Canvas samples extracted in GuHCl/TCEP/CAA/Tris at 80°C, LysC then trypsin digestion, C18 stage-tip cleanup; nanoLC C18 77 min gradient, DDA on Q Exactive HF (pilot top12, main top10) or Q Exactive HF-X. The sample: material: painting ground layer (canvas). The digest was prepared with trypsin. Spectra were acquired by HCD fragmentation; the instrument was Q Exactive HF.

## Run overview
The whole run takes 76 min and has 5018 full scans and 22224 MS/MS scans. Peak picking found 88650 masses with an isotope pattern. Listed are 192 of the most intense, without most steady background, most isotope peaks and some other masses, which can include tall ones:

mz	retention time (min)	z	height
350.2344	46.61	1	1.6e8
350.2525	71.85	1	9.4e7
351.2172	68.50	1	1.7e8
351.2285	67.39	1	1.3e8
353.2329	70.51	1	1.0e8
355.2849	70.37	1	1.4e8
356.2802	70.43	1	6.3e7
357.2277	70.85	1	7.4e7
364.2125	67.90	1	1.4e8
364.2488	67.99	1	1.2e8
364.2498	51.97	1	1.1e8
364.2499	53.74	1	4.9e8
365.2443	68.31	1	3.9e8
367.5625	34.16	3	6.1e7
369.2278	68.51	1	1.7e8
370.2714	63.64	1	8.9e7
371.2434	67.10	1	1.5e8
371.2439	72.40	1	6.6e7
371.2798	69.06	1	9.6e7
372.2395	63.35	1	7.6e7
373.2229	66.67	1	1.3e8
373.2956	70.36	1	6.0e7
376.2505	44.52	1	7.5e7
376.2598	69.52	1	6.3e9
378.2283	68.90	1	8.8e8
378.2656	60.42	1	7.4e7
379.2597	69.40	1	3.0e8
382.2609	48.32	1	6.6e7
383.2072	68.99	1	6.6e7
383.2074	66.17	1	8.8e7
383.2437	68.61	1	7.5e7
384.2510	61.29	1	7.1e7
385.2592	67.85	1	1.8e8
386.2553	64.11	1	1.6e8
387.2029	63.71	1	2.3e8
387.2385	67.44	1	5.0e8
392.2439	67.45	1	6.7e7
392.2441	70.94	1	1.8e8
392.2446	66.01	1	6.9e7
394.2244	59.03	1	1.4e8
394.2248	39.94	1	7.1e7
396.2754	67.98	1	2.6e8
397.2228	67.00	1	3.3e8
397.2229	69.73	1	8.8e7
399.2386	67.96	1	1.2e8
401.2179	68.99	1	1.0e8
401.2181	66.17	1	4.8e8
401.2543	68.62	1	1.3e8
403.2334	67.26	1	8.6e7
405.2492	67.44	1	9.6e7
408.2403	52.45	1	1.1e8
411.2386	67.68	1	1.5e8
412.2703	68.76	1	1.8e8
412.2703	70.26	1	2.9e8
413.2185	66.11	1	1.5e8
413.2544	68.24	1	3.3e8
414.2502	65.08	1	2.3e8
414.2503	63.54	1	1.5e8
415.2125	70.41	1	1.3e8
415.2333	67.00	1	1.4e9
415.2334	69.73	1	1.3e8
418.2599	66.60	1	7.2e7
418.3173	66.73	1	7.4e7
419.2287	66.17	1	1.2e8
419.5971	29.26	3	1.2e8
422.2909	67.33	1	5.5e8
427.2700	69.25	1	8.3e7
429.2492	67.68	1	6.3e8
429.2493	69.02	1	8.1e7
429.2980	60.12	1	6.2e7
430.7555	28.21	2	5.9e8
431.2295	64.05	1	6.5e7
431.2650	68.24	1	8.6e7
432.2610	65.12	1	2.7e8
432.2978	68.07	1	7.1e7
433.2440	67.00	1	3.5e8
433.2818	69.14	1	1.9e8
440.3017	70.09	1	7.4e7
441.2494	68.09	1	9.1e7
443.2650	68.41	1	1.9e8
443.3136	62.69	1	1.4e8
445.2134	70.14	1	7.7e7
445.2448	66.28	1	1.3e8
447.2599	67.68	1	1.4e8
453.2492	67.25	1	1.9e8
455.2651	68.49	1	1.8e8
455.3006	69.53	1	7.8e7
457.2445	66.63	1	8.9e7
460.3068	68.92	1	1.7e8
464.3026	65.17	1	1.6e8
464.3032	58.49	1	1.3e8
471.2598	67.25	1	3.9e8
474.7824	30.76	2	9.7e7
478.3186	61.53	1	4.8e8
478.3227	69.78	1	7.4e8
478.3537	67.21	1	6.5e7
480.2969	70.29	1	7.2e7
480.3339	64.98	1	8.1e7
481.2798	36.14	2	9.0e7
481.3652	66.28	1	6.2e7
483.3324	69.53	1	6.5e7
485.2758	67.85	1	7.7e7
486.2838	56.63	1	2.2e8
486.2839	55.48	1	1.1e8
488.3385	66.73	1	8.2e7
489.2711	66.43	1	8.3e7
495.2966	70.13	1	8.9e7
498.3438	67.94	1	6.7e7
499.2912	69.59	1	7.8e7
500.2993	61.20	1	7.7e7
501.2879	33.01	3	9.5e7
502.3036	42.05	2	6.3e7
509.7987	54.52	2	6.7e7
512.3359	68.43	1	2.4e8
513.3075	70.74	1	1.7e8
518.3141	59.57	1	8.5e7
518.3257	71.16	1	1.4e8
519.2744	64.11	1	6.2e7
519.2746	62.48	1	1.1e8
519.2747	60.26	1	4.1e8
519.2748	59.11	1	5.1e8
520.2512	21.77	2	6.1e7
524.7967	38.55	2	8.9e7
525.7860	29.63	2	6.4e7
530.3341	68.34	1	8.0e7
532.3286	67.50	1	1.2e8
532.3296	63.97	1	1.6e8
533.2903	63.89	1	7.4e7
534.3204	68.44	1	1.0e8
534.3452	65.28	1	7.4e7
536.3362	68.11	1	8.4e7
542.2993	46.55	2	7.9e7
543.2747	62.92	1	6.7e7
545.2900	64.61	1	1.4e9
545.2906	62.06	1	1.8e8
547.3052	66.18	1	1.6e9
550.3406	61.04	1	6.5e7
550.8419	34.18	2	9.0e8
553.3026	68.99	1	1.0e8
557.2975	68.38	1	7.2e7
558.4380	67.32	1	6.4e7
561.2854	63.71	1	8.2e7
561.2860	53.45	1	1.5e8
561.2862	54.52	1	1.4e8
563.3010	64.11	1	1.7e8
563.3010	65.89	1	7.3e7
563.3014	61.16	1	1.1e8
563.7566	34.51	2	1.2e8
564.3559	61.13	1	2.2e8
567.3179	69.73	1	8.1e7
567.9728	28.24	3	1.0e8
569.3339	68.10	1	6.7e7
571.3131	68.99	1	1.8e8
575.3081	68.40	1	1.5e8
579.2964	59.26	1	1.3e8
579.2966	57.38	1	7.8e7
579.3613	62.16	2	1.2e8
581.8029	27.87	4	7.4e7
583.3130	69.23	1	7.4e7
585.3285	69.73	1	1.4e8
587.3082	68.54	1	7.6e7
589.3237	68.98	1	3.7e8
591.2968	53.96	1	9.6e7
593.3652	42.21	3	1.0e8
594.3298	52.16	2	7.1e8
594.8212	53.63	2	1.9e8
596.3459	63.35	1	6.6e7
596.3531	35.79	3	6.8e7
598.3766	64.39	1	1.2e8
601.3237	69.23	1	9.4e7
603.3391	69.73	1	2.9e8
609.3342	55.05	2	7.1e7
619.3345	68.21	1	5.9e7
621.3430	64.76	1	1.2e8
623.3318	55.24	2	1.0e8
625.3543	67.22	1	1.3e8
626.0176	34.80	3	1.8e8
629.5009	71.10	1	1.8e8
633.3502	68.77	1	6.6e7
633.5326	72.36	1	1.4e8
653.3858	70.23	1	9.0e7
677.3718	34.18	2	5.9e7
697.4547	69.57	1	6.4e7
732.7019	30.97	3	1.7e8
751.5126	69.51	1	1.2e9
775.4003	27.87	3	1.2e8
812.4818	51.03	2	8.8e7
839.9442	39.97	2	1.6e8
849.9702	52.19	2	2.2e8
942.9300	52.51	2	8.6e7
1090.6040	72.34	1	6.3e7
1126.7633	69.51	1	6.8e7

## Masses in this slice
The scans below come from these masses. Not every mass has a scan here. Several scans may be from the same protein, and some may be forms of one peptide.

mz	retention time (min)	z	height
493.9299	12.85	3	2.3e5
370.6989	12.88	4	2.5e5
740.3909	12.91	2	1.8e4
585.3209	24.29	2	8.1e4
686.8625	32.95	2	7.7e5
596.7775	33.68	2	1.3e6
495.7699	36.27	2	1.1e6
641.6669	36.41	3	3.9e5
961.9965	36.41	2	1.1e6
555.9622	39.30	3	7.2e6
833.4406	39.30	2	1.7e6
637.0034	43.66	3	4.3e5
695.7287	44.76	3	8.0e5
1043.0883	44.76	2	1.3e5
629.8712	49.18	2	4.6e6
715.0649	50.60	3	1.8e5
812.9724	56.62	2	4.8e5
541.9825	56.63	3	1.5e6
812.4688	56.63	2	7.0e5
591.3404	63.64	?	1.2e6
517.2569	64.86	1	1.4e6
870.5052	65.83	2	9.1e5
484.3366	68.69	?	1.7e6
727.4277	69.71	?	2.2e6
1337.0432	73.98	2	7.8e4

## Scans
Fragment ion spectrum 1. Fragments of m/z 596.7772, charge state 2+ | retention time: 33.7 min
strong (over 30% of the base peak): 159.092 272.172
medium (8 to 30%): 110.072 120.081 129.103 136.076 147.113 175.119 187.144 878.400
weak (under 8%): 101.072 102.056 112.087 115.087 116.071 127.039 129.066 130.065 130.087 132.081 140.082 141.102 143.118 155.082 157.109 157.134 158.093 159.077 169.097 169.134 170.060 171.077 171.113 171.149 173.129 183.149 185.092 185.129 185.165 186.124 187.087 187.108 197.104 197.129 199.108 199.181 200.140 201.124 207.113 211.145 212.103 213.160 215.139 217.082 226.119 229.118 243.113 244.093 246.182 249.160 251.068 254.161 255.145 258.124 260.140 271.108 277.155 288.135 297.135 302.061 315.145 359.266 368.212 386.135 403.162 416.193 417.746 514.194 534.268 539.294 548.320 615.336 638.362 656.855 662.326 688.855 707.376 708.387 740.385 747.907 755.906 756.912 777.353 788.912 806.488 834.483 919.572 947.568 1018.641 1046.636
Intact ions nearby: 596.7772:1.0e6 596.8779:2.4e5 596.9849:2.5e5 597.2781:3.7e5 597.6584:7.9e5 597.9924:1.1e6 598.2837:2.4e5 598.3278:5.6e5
ID: GAWTDQFDPR (near certain, 99%)
From: Serpin-Z2B (P93692, Triticum aestivum)
Peak identities:
mz,ion
101.072,a2+
112.087,imm. R-NH3
120.081,imm. F
129.066,b2+
157.109,y1-H2O+
158.093,y1-NH3+
159.092,imm. W
175.119,y1+
217.082,int TD
244.093,int DQ
254.161,y2-H2O+
255.145,y2-NH3+
258.124,int AW
260.140,int WT-CO
272.172,y2+
288.135,int WT
297.135,b3-H2O+
315.145,b3+
403.162,int WTD
416.193,b4+
534.268,y4+
662.326,y5+
777.353,y6+
878.400,y7+

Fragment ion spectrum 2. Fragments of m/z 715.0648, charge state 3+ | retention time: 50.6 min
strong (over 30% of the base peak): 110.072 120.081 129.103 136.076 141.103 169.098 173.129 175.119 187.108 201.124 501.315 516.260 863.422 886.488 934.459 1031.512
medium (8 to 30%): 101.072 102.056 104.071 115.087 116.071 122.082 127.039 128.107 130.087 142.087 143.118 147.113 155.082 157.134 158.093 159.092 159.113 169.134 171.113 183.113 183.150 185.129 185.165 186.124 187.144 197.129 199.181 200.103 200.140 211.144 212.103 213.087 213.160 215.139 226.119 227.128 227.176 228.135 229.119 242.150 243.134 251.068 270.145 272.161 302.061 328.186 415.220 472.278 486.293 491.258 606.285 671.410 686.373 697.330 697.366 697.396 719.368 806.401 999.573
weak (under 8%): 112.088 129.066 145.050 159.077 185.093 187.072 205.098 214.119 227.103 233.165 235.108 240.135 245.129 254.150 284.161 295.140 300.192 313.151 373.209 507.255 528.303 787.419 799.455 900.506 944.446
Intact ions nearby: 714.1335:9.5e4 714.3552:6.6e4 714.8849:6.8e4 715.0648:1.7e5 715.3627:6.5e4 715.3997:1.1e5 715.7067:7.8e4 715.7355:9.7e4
ID: VTTGLIK(cm)DILPAGSIDNTTR (likely, 70%)
From: Serpin-Z2B (P93692, Triticum aestivum), if the peptide is right
Peak identities:
mz,ion
112.088,imm. R-NH3
158.093,y1-NH3+
173.129,a2+
175.119,y1+
183.113,b2-H2O+
201.124,b2+
226.119,int PAG
254.150,int TGL-H2O
272.161,int TGL
284.161,b3-H2O+
313.151,int PAGS
373.209,int TTGL
415.220,int IK(cm)D
472.278,b5+
491.258,y4+
507.255,y10-H2O++
516.260,y10++
528.303,int LIK(cm)D
606.285,y5+
719.368,y6+
806.401,y7+
863.422,y8+
886.488,b8+
934.459,y9+
999.573,b9+
1031.512,y10+

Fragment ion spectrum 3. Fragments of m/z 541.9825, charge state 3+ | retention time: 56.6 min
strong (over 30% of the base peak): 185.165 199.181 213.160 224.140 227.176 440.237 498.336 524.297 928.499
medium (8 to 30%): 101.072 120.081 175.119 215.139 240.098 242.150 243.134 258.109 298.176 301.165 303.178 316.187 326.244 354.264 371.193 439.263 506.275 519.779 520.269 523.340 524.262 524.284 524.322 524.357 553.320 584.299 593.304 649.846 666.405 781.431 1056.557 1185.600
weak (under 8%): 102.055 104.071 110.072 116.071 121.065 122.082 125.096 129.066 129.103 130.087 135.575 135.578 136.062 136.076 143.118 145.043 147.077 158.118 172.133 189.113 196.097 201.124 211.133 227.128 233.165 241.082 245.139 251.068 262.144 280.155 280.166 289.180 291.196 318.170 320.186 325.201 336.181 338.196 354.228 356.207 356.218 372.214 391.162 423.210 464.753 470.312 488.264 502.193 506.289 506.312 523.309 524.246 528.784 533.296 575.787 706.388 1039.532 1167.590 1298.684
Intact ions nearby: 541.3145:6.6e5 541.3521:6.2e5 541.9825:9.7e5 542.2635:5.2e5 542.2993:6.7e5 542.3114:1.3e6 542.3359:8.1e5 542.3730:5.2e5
ID: VLLLEQFDLLHQR (near certain, 99%)
From: FAD dependent oxidoreductase domain-containing protein (CFC21_078315, A0A9R1HX46, Triticum aestivum)
Peak identities:
mz,ion
101.072,imm. Q
102.055,imm. E
110.072,imm. H
120.081,imm. F
175.119,y1+
185.165,a2+
199.181,int LL-CO
213.160,b2+
215.139,int LE-CO
227.176,int LL
240.098,int EQ-H2O
243.134,int LE
258.109,int EQ
303.178,y2+
326.244,b3+
356.218,int LLE
371.193,int LEQ
391.162,int QFD
423.210,y3-NH3+
440.237,y3+
464.753,y7++
519.779,y8-H2O++
520.269,y8-NH3++
528.784,y8++
553.320,y4+
584.299,y9-H2O++
593.304,y9++
649.846,y10++
666.405,y5+
706.388,y11++
781.431,y6+
928.499,y7+
1039.532,y8-NH3+
1056.557,y8+
1167.590,y9-H2O+
1185.600,y9+
1298.684,y10+

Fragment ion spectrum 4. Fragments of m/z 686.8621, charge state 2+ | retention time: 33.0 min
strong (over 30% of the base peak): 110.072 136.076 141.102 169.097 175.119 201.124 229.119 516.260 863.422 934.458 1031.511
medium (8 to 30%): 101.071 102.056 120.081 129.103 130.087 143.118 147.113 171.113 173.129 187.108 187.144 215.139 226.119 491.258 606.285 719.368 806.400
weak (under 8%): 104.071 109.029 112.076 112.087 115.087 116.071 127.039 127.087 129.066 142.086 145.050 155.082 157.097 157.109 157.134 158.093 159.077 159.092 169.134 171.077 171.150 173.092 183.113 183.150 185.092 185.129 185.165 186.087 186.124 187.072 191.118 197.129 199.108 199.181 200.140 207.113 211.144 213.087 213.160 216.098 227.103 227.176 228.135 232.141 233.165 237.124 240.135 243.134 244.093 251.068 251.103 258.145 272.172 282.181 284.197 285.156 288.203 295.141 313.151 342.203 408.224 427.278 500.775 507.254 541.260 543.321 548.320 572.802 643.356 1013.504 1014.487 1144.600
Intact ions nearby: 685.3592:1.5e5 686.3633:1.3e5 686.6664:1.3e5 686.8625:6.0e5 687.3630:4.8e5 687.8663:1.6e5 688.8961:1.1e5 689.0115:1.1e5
ID: DILPAGSIDNTTR (near certain, 99%)
From: Serpin-Z2B (P93692, Triticum aestivum)
Peak identities:
mz,ion
101.071,int AG-CO
112.087,imm. R-NH3
129.066,int AG
141.102,int PA-CO
157.109,y1-H2O+
158.093,y1-NH3+
169.097,int PA
175.119,y1+
183.150,int LP-CO
199.181,int IL-CO
201.124,a2+
211.144,int LP
216.098,int NT
226.119,int PAG
227.176,int IL
229.119,b2+
240.135,int GSI-H2O
258.145,int GSI
282.181,int LPA
313.151,int PAGS
342.203,b3+
491.258,y4+
507.254,y10-H2O++
516.260,y10++
541.260,int PAGSID
572.802,y11++
606.285,y5+
719.368,y6+
806.400,y7+
863.422,y8+
934.458,y9+
1013.504,y10-H2O+
1014.487,y10-NH3+
1031.511,y10+
1144.600,y11+

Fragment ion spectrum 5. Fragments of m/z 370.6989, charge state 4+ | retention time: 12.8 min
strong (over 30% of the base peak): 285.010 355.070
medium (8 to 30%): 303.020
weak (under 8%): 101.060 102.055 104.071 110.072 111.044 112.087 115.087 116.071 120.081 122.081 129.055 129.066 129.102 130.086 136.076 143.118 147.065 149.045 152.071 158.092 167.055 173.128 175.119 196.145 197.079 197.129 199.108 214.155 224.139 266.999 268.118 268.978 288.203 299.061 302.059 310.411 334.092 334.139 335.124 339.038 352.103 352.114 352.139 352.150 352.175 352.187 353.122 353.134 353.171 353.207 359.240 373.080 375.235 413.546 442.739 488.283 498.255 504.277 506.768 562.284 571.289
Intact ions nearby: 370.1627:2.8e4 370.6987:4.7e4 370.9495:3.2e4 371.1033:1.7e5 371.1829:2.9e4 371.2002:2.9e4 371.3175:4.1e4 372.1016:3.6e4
ID: QIPEQSRHESIR (very likely, 90%)
From: Glutenin, low molecular weight subunit (P10385, Triticum aestivum)
Peak identities:
mz,ion
102.055,imm. E
110.072,imm. H
112.087,imm. R-NH3
158.092,y1-NH3+
175.119,y1+
214.155,a2+
224.139,b2-H2O+
288.203,y2+
310.411,y10++++
375.235,y3+
413.546,y10+++
442.739,y7++
498.255,y8-NH3++
504.277,y4+
506.768,y8++
562.284,y9-H2O++
571.289,y9++

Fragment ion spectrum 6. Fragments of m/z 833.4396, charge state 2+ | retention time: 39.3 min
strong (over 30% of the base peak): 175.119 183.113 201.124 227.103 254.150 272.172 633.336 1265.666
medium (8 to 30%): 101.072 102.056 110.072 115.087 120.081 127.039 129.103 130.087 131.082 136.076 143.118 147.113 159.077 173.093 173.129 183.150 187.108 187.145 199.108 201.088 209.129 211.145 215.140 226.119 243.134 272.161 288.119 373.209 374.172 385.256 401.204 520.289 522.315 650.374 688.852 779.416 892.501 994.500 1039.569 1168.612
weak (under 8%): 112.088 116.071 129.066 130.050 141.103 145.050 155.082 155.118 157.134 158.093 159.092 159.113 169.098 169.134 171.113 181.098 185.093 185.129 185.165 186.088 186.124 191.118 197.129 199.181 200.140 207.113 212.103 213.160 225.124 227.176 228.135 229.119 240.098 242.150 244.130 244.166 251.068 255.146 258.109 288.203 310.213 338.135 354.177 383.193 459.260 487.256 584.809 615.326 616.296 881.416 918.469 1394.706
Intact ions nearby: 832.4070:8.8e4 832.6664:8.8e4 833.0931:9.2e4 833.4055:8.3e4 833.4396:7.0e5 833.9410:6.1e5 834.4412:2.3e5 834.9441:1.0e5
ID: LSAEPEFLEQHIPR (near certain, 99%)
From: Serpin-Z2B (P93692, Triticum aestivum)
Peak identities:
mz,ion
101.072,imm. Q
102.056,imm. E
110.072,imm. H
112.088,imm. R-NH3
120.081,imm. F
131.082,int SA-CO
158.093,y1-NH3+
159.077,int SA
173.093,int AE-CO
173.129,a2+
175.119,y1+
183.113,b2-H2O+
183.150,int IP-CO
199.108,int EP-CO
201.088,int AE
201.124,b2+
211.145,int IP
215.140,int LE-CO
225.124,int LE-H2O
227.103,int EP
240.098,int EQ-H2O
243.134,int LE
244.166,a3+
254.150,b3-H2O+
255.146,y2-NH3+
258.109,int EQ
272.161,b3+
272.172,y2+
288.119,int SAE
373.209,a4+
374.172,int PEF
383.193,b4-H2O+
385.256,y3+
401.204,b4+
487.256,int PEFL
520.289,y8++
522.315,y4+
584.809,y9++
616.296,int PEFLE
633.336,y10++
650.374,y5+
688.852,b12-H2O++
779.416,y6+
892.501,y7+
1039.569,y8+
1168.612,y9+
1265.666,y10+
1394.706,b12+

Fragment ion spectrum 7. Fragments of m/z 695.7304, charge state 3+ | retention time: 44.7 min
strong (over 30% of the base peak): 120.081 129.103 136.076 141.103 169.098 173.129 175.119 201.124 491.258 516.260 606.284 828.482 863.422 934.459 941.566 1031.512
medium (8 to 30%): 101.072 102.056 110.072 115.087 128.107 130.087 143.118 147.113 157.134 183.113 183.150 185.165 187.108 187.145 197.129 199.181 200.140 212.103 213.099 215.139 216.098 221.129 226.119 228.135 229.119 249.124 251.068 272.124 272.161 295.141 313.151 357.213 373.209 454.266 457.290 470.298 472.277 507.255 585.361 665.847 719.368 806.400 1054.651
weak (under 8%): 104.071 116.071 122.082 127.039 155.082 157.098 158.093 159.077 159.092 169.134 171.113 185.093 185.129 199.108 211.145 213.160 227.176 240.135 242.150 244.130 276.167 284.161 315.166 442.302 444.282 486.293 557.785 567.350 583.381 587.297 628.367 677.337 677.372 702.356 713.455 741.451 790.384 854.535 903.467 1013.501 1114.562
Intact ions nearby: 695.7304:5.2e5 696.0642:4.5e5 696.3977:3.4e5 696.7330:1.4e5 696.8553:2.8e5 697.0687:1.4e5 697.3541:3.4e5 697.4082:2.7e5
Compared with scan 4, this peptide measures about 712.46 Da heavier. Recurring here: that scan's y4+, y5+, y6+, y7+, y8+, y9+, y10+ and y10++. Moved by the same mass: that scan's b2+ to 941.566 (b9+ here), b3+ to 1054.651 (b10+ here).
ID: VTTGLIKDILPAGSIDNTTR (near certain, 99%)
From: Serpin-Z2B (P93692, Triticum aestivum)
Peak identities:
mz,ion
141.103,int PA-CO
143.118,int GL-CO
158.093,y1-NH3+
159.077,int TG
169.098,int PA
171.113,int GL
173.129,a2+
175.119,y1+
183.113,b2-H2O+
183.150,int LP-CO
199.181,int LI-CO
201.124,b2+
211.145,int LP
216.098,int NT
226.119,int PAG
227.176,int LI
229.119,int DI
244.130,int KD
272.161,int TGL
276.167,y2+
284.161,b3-H2O+
313.151,int PAGS
357.213,int IKD
373.209,int TTGL
444.282,a5+
454.266,b5-H2O+
470.298,int LIKD
472.277,b5+
491.258,y4+
507.255,y10-H2O++
516.260,y10++
567.350,b6-H2O+
585.361,b6+
606.284,y5+
713.455,b7+
719.368,y6+
806.400,y7+
828.482,b8+
863.422,y8+
934.459,y9+
941.566,b9+
1013.501,y10-H2O+
1031.512,y10+
1054.651,b10+

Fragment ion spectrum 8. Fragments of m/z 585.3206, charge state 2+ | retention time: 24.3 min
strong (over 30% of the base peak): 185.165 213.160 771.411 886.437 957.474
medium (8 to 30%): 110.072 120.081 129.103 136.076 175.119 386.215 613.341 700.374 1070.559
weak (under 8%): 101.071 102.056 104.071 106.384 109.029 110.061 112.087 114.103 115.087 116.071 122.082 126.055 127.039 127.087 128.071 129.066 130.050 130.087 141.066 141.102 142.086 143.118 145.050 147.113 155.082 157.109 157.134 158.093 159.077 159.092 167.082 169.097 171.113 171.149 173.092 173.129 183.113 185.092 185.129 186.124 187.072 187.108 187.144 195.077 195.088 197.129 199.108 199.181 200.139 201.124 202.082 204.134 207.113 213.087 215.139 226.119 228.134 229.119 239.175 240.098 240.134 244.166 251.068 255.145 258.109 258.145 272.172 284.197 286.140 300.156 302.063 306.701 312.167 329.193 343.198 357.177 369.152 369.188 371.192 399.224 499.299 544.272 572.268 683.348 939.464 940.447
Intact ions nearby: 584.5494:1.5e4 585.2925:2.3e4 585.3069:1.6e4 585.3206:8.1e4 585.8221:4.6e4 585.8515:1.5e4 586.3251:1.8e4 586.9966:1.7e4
ID: VLADASNIGGPR (near certain, 99%)
From: Serpin-Z2B (P93692, Triticum aestivum)
Peak identities:
mz,ion
112.087,imm. R-NH3
127.087,int GP-CO
141.066,int AS-H2O
143.118,int IG-CO
155.082,int GP
157.109,y1-H2O+
157.134,int LA-CO
158.093,y1-NH3+
159.077,int AS
171.113,int IG
175.119,y1+
185.129,int LA
185.165,a2+
187.072,int AD
200.139,int NI-CO
202.082,int SN
213.160,b2+
228.134,int NI
255.145,y2-NH3+
258.109,int ADA
272.172,y2+
284.197,b3+
300.156,int LAD
312.167,y3-NH3+
329.193,y3+
369.188,y4-NH3+
371.192,int LADA
386.215,y4+
399.224,b4+
499.299,y5+
613.341,y6+
683.348,y7-NH3+
700.374,y7+
771.411,y8+
886.437,y9+
939.464,y10-H2O+
940.447,y10-NH3+
957.474,y10+
1070.559,y11+

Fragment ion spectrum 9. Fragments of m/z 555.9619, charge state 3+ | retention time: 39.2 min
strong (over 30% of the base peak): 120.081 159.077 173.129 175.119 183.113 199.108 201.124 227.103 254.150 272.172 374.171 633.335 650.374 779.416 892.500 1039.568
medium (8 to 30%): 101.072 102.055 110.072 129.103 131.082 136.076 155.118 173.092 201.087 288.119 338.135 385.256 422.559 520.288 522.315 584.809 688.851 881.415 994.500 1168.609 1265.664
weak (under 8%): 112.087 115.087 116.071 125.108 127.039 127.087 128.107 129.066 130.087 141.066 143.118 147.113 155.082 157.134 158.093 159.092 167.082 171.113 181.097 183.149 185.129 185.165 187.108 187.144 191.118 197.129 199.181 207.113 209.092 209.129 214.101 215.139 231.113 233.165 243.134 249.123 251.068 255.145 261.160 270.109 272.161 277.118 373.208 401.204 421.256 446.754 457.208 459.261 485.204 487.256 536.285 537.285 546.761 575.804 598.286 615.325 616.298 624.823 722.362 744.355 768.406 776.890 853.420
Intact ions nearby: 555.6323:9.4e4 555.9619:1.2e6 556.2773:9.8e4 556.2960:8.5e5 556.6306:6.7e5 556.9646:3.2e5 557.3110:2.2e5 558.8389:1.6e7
The same neutral mass as scan 6, at another charge and at about the same time. Shared peaks include that scan's y6+, y7+, y8+, y8++, y9+, y9++, y10+ and y10++.
ID: LSAEPEFLEQHIPR (near certain, 99%)
From: Serpin-Z2B (P93692, Triticum aestivum)
Peak identities:
mz,ion
101.072,imm. Q
102.055,imm. E
110.072,imm. H
112.087,imm. R-NH3
120.081,imm. F
131.082,int SA-CO
141.066,int SA-H2O
158.093,y1-NH3+
159.077,int SA
173.092,int AE-CO
173.129,a2+
175.119,y1+
183.113,b2-H2O+
199.108,int EP-CO
201.087,int AE
201.124,b2+
209.092,int EP-H2O
215.139,int LE-CO
227.103,int EP
233.165,int FL-CO
243.134,int LE
249.123,int EF-CO
254.150,b3-H2O+
255.145,y2-NH3+
261.160,int FL
270.109,int SAE-H2O
272.161,b3+
272.172,y2+
277.118,int EF
288.119,int SAE
373.208,a4+
374.171,int PEF
385.256,y3+
401.204,b4+
446.754,y7++
487.256,int PEFL
520.288,y8++
522.315,y4+
575.804,y9-H2O++
584.809,y9++
616.298,int PEFLE
624.823,y10-NH3++
633.335,y10++
650.374,y5+
688.851,b12-H2O++
744.355,int PEFLEQ
776.890,y13++
779.416,y6+
892.500,y7+
1039.568,y8+
1168.609,y9+
1265.664,y10+

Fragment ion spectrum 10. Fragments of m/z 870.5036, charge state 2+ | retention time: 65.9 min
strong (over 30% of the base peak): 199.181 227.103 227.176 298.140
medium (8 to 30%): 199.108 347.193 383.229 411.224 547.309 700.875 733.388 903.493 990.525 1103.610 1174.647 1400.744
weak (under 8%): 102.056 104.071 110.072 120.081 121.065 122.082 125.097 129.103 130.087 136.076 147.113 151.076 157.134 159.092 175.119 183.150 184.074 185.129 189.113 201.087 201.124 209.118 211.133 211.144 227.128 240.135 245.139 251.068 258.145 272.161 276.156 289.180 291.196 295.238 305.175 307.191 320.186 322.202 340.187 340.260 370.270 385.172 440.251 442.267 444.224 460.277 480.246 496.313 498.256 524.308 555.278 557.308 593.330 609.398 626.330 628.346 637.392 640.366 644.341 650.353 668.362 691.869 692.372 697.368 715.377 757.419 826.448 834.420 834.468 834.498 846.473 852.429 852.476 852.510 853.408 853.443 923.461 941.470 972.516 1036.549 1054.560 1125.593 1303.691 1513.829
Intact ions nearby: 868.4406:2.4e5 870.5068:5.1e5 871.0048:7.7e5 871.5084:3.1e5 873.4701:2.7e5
ID: ILLPEALSGLWSLAEK (near certain, 99%)
From: Serpin-Z2B (P93692, Triticum aestivum)
Peak identities:
mz,ion
102.056,imm. E
129.103,y1-H2O+
130.087,y1-NH3+
147.113,y1+
157.134,int AL-CO
159.092,imm. W
183.150,int LP-CO
185.129,int AL
199.108,int PE-CO
199.181,a2+
201.087,int EA
201.124,int LS
211.144,int LP
227.103,int PE
227.176,b2+
258.145,y2-H2O+
272.161,int ALS
276.156,y2+
298.140,int PEA
340.187,int LPE
340.260,b3+
347.193,y3+
411.224,int LPEA
442.267,y4-H2O+
444.224,int SGLW
460.277,y4+
498.256,int PEALS
547.309,y5+
555.278,int PEALSG
609.398,a6+
637.392,b6+
691.869,y13-H2O++
692.372,y13-H2O++ 13C
700.875,y13++
715.377,y6-H2O+
733.388,y6+
757.419,y14++
846.473,y7+
903.493,y8+
972.516,y9-H2O+
990.525,y9+
1103.610,y10+
1174.647,y11+
1303.691,y12+
1400.744,y13+
1513.829,y14+

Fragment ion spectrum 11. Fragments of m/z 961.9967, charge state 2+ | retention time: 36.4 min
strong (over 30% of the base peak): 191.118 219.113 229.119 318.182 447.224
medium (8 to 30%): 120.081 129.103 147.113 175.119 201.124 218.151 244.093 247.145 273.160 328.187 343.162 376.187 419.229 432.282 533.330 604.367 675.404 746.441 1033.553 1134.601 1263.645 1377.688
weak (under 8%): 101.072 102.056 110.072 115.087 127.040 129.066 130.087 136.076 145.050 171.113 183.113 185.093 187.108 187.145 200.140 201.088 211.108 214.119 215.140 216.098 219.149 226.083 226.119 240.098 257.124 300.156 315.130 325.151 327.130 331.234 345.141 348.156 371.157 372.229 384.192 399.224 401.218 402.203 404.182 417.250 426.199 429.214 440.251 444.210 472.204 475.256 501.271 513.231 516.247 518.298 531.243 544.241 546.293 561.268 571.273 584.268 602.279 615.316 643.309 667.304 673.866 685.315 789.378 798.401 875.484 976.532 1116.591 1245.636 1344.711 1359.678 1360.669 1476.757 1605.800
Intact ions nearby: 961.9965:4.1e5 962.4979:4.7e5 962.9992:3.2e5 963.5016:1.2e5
ID: AFVEVNETGTEAAATTIAK (near certain, 99%)
From: Serpin-Z2B (P93692, Triticum aestivum)
Peak identities:
mz,ion
102.056,imm. E
120.081,imm. F
129.103,y1-H2O+
130.087,y1-NH3+
147.113,y1+
187.145,int TI-CO
191.118,a2+
200.140,y2-H2O+
201.088,int EA
201.124,y2-NH3+
211.108,int VE-H2O
214.119,int VN
215.140,int TI
216.098,int NE-CO
218.151,y2+
219.113,b2+
219.149,int FV-CO
226.083,int NE-H2O
229.119,int VE
244.093,int NE
247.145,int FV
318.182,b3+
325.151,int EVN-H2O
327.130,int NET-H2O
328.187,int VEV
331.234,y3+
343.162,int EVN
345.141,int NET
376.187,int FVE
419.229,a4+
429.214,b4-H2O+
432.282,y4+
444.210,int VNET
447.224,b4+
472.204,int EVNE
475.256,int FVEV
518.298,a5+
533.330,y5+
546.293,b5+
604.367,y6+
643.309,b6-NH3+
675.404,y7+
746.441,y8+
789.378,b7+
875.484,y9+
976.532,y10+
1033.553,y11+
1116.591,y12-H2O+
1134.601,y12+
1245.636,y13-H2O+
1263.645,y13+
1359.678,y14-H2O+
1360.669,y14-NH3+
1377.688,y14+
1476.757,y15+
1605.800,y16+

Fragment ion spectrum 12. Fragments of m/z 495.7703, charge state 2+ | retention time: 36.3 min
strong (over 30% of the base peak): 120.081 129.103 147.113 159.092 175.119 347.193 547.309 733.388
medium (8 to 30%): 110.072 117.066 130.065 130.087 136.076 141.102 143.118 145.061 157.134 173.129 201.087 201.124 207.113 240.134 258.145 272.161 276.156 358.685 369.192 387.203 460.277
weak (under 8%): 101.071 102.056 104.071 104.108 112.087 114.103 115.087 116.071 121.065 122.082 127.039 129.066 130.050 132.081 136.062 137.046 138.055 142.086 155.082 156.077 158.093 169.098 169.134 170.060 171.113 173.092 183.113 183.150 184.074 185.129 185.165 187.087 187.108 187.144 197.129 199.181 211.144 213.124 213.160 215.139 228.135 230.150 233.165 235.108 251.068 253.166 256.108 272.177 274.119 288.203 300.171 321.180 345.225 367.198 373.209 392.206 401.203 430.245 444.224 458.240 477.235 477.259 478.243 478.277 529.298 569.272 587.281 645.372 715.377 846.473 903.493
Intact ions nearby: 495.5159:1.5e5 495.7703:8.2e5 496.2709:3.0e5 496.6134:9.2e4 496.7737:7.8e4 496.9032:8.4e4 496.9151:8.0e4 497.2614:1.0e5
ID: SGIWSLAEK (toss-up, 50%); SGLWSLAEK (toss-up, 50%)
I/L variants: identical fragment masses.
From: Serpin-Z2B (P93692, Triticum aestivum)
Peak identities, taking the likeliest candidate:
mz,ion
102.056,imm. E
117.066,a2+
129.103,y1-H2O+
130.087,y1-NH3+
143.118,int GI-CO
145.061,b2+
147.113,y1+
157.134,int LA-CO
159.092,imm. W
171.113,int GI
173.092,int AE-CO
173.129,int SL-CO
183.113,int SL-H2O
185.129,int LA
201.087,int AE
201.124,int SL
230.150,a3+
240.134,b3-H2O+
256.108,int WS-H2O
258.145,b3+
272.161,int SLA
272.177,int IW-CO
274.119,int WS
276.156,y2+
300.171,int IW
347.193,y3+
358.685,y6-NH3++
367.198,y6++
369.192,int IWS-H2O
387.203,int IWS
401.203,int SLAE
444.224,b4+
458.240,int WSLA
460.277,y4+
529.298,y5-H2O+
547.309,y5+
715.377,b7+
733.388,y6+
846.473,y7+
903.493,y8+

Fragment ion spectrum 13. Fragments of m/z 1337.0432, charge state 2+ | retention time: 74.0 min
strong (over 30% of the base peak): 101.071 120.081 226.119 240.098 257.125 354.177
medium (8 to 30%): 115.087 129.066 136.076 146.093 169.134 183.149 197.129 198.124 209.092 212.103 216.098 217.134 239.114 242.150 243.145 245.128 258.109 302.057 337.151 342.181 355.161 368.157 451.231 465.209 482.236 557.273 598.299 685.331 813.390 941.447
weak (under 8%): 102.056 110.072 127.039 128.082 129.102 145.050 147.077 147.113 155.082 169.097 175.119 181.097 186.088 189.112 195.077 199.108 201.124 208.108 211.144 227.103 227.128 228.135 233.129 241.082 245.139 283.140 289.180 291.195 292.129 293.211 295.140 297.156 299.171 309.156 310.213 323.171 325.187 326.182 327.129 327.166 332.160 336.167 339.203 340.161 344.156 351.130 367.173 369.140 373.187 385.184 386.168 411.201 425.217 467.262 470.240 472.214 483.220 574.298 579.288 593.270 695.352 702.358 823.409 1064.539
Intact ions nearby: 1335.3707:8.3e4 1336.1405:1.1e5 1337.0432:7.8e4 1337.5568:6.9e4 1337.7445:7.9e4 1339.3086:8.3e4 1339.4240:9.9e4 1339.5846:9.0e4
ID: no reliable match

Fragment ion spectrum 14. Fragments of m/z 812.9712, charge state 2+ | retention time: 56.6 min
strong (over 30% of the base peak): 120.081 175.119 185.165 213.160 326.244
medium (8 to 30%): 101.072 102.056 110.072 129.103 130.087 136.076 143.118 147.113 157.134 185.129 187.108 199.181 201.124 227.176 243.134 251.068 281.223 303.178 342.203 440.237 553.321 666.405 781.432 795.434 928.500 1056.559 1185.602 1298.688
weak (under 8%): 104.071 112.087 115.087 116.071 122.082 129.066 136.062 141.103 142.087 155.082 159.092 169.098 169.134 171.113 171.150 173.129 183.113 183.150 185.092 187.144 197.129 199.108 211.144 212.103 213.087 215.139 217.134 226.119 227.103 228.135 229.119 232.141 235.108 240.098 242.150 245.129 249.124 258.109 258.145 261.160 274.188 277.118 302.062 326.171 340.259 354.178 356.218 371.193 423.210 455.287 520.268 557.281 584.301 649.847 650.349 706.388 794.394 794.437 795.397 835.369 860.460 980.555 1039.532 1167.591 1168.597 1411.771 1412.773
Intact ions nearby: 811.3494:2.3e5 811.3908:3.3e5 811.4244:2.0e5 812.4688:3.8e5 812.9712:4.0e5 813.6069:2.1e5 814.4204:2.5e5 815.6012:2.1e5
ID: VLLLEQFDLLHQR via the M+1 peak (near certain, 99%)
From: FAD dependent oxidoreductase domain-containing protein (CFC21_078315, A0A9R1HX46, Triticum aestivum)
Peak identities:
mz,ion
101.072,imm. Q
102.056,imm. E
110.072,imm. H
112.087,imm. R-NH3
120.081,imm. F
175.119,y1+
185.165,a2+
199.181,int LL-CO
201.124,int DL-CO
213.160,b2+
215.139,int LE-CO
227.176,int LL
229.119,int DL
240.098,int EQ-H2O
243.134,int LE
258.109,int EQ
303.178,y2+
326.244,b3+
340.259,int LLL
342.203,int DLL
356.218,int LLE
371.193,int LEQ
423.210,y3-NH3+
440.237,y3+
520.268,y8-NH3++
553.321,y4+
584.301,y9-H2O++
649.847,y10++
650.349,y10++ 13C
666.405,y5+
706.388,y11++
781.432,y6+
928.500,y7+
1039.532,y8-NH3+
1056.559,y8+
1167.591,y9-H2O+
1168.597,y9-H2O+ 13C
1185.602,y9+
1298.688,y10+
1411.771,y11+
1412.773,y11+ 13C

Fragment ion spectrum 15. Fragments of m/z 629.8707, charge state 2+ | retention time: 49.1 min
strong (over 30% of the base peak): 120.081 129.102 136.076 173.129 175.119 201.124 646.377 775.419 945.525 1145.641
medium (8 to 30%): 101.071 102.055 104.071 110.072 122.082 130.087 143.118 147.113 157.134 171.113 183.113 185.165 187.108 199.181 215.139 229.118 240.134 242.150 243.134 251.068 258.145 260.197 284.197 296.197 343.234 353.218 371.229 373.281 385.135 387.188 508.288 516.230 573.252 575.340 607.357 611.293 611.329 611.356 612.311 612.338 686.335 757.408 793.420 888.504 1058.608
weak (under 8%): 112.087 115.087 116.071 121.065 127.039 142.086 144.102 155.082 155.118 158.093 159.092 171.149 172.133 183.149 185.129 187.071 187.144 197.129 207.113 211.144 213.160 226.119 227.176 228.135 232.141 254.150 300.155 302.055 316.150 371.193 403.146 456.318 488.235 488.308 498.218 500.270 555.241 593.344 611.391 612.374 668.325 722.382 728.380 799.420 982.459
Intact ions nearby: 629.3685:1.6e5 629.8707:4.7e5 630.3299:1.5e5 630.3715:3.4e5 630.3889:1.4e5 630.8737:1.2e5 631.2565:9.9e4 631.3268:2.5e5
ID: ISLGIEASDLLK (near certain, 99%)
From: Serpin-Z2B (P93692, Triticum aestivum)
Peak identities:
mz,ion
102.055,imm. E
129.102,y1-H2O+
130.087,y1-NH3+
143.118,int LG-CO
147.113,y1+
171.113,int LG
173.129,a2+
183.113,b2-H2O+
199.181,int LL-CO
201.124,b2+
215.139,int IE-CO
227.176,int LL
229.118,int DL
240.134,int SLG-H2O
243.134,int IE
258.145,int SLG
260.197,y2+
284.197,int LGI
296.197,b3-H2O+
300.155,int GIE
316.150,int SDL
343.234,a4+
353.218,b4-H2O+
371.193,int GIEA
371.229,b4+
373.281,y3+
387.188,int ASDL
403.146,int EASD
488.308,y4+
575.340,y5+
646.377,y6+
757.408,y7-H2O+
775.419,y7+
888.504,y8+
945.525,y9+
1058.608,y10+
1145.641,y11+

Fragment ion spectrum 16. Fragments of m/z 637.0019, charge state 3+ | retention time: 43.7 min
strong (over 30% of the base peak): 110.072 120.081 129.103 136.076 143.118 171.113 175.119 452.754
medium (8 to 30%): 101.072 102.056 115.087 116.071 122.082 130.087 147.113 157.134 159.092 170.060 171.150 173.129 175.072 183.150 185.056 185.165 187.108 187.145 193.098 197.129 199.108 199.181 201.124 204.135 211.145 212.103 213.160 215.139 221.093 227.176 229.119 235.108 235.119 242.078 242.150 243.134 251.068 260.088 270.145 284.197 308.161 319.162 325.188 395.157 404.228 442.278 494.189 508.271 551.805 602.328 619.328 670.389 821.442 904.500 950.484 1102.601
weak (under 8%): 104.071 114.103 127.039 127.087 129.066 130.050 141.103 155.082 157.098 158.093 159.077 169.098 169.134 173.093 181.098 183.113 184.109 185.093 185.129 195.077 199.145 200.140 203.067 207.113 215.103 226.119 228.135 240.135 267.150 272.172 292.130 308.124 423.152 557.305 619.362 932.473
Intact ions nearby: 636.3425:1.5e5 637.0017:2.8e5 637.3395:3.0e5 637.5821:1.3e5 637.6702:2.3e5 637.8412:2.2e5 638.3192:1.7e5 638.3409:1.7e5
ID: DSGYAVLTPTPHLDLGPR (near certain, 99%)
From: FAD dependent oxidoreductase domain-containing protein (CFC21_078315, A0A9R1HX46, Triticum aestivum)
Peak identities:
mz,ion
110.072,imm. H
136.076,imm. Y
158.093,y1-NH3+
175.072,a2+
175.119,y1+
185.056,b2-H2O+
203.067,b2+
242.078,b3-H2O+
260.088,b3+
272.172,y2+
284.197,int AVL
292.130,int GYA
308.124,int SGY
395.157,a4+
404.228,y7++
423.152,b4+
442.278,y4+
452.754,y8++
494.189,b5+
551.805,y10++
557.305,y5+
602.328,y11++
670.389,y6+
904.500,y8+
1102.601,y10+

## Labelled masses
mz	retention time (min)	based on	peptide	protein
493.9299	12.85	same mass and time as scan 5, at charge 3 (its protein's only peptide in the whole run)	QIPEQSRHESIR	Glutenin, low molecular weight subunit (P10385) (rests on one peptide)
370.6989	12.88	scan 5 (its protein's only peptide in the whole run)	QIPEQSRHESIR	Glutenin, low molecular weight subunit (P10385) (rests on one peptide)
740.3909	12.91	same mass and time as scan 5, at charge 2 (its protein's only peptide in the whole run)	QIPEQSRHESIR	Glutenin, low molecular weight subunit (P10385) (rests on one peptide)
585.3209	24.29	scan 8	VLADASNIGGPR	Serpin-Z2B (P93692)
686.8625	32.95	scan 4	DILPAGSIDNTTR	Serpin-Z2B (P93692)
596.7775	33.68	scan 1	GAWTDQFDPR	Serpin-Z2B (P93692)
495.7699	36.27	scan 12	SGIWSLAEK (I or L uncertain)	Serpin-Z2B (P93692)
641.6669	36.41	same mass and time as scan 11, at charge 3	AFVEVNETGTEAAATTIAK	Serpin-Z2B (P93692)
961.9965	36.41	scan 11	AFVEVNETGTEAAATTIAK	Serpin-Z2B (P93692)
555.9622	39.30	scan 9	LSAEPEFLEQHIPR	Serpin-Z2B (P93692)
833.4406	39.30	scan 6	LSAEPEFLEQHIPR	Serpin-Z2B (P93692)
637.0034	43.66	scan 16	DSGYAVLTPTPHLDLGPR	FAD dependent oxidoreductase domain-containing protein (A0A9R1HX46)
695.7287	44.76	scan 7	VTTGLIKDILPAGSIDNTTR	Serpin-Z2B (P93692)
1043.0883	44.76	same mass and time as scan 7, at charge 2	VTTGLIKDILPAGSIDNTTR	Serpin-Z2B (P93692)
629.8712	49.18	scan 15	ISLGIEASDLLK	Serpin-Z2B (P93692)
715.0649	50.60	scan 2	VTTGLIK(cm)DILPAGSIDNTTR (uncertain)	Serpin-Z2B (P93692), if the peptide is right
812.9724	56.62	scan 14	VLLLEQFDLLHQR via the M+1 peak	FAD dependent oxidoreductase domain-containing protein (A0A9R1HX46)
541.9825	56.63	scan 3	VLLLEQFDLLHQR	FAD dependent oxidoreductase domain-containing protein (A0A9R1HX46)
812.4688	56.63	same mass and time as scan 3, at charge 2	VLLLEQFDLLHQR	FAD dependent oxidoreductase domain-containing protein (A0A9R1HX46)
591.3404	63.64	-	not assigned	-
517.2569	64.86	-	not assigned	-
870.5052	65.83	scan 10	ILLPEALSGLWSLAEK	Serpin-Z2B (P93692)
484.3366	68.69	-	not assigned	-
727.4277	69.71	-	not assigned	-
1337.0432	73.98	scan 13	not assigned	-

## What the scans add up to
- Scans 1, 4, 6, 7, 8, 9, 10, 11, 12 and 15: 9 peptides of Serpin-Z2B (P93692, Triticum aestivum). These scans cover residues 87-98, 152-171, 182-191, 245-274, 289-300 and 335-353 of its 398 residues. Scan 2 may belong here too.
- Scans 3, 14 and 16: 2 peptides of FAD dependent oxidoreductase domain-containing protein (CFC21_078315, A0A9R1HX46, Triticum aestivum). These scans cover residues 35-47 and 83-100 of its 414 residues.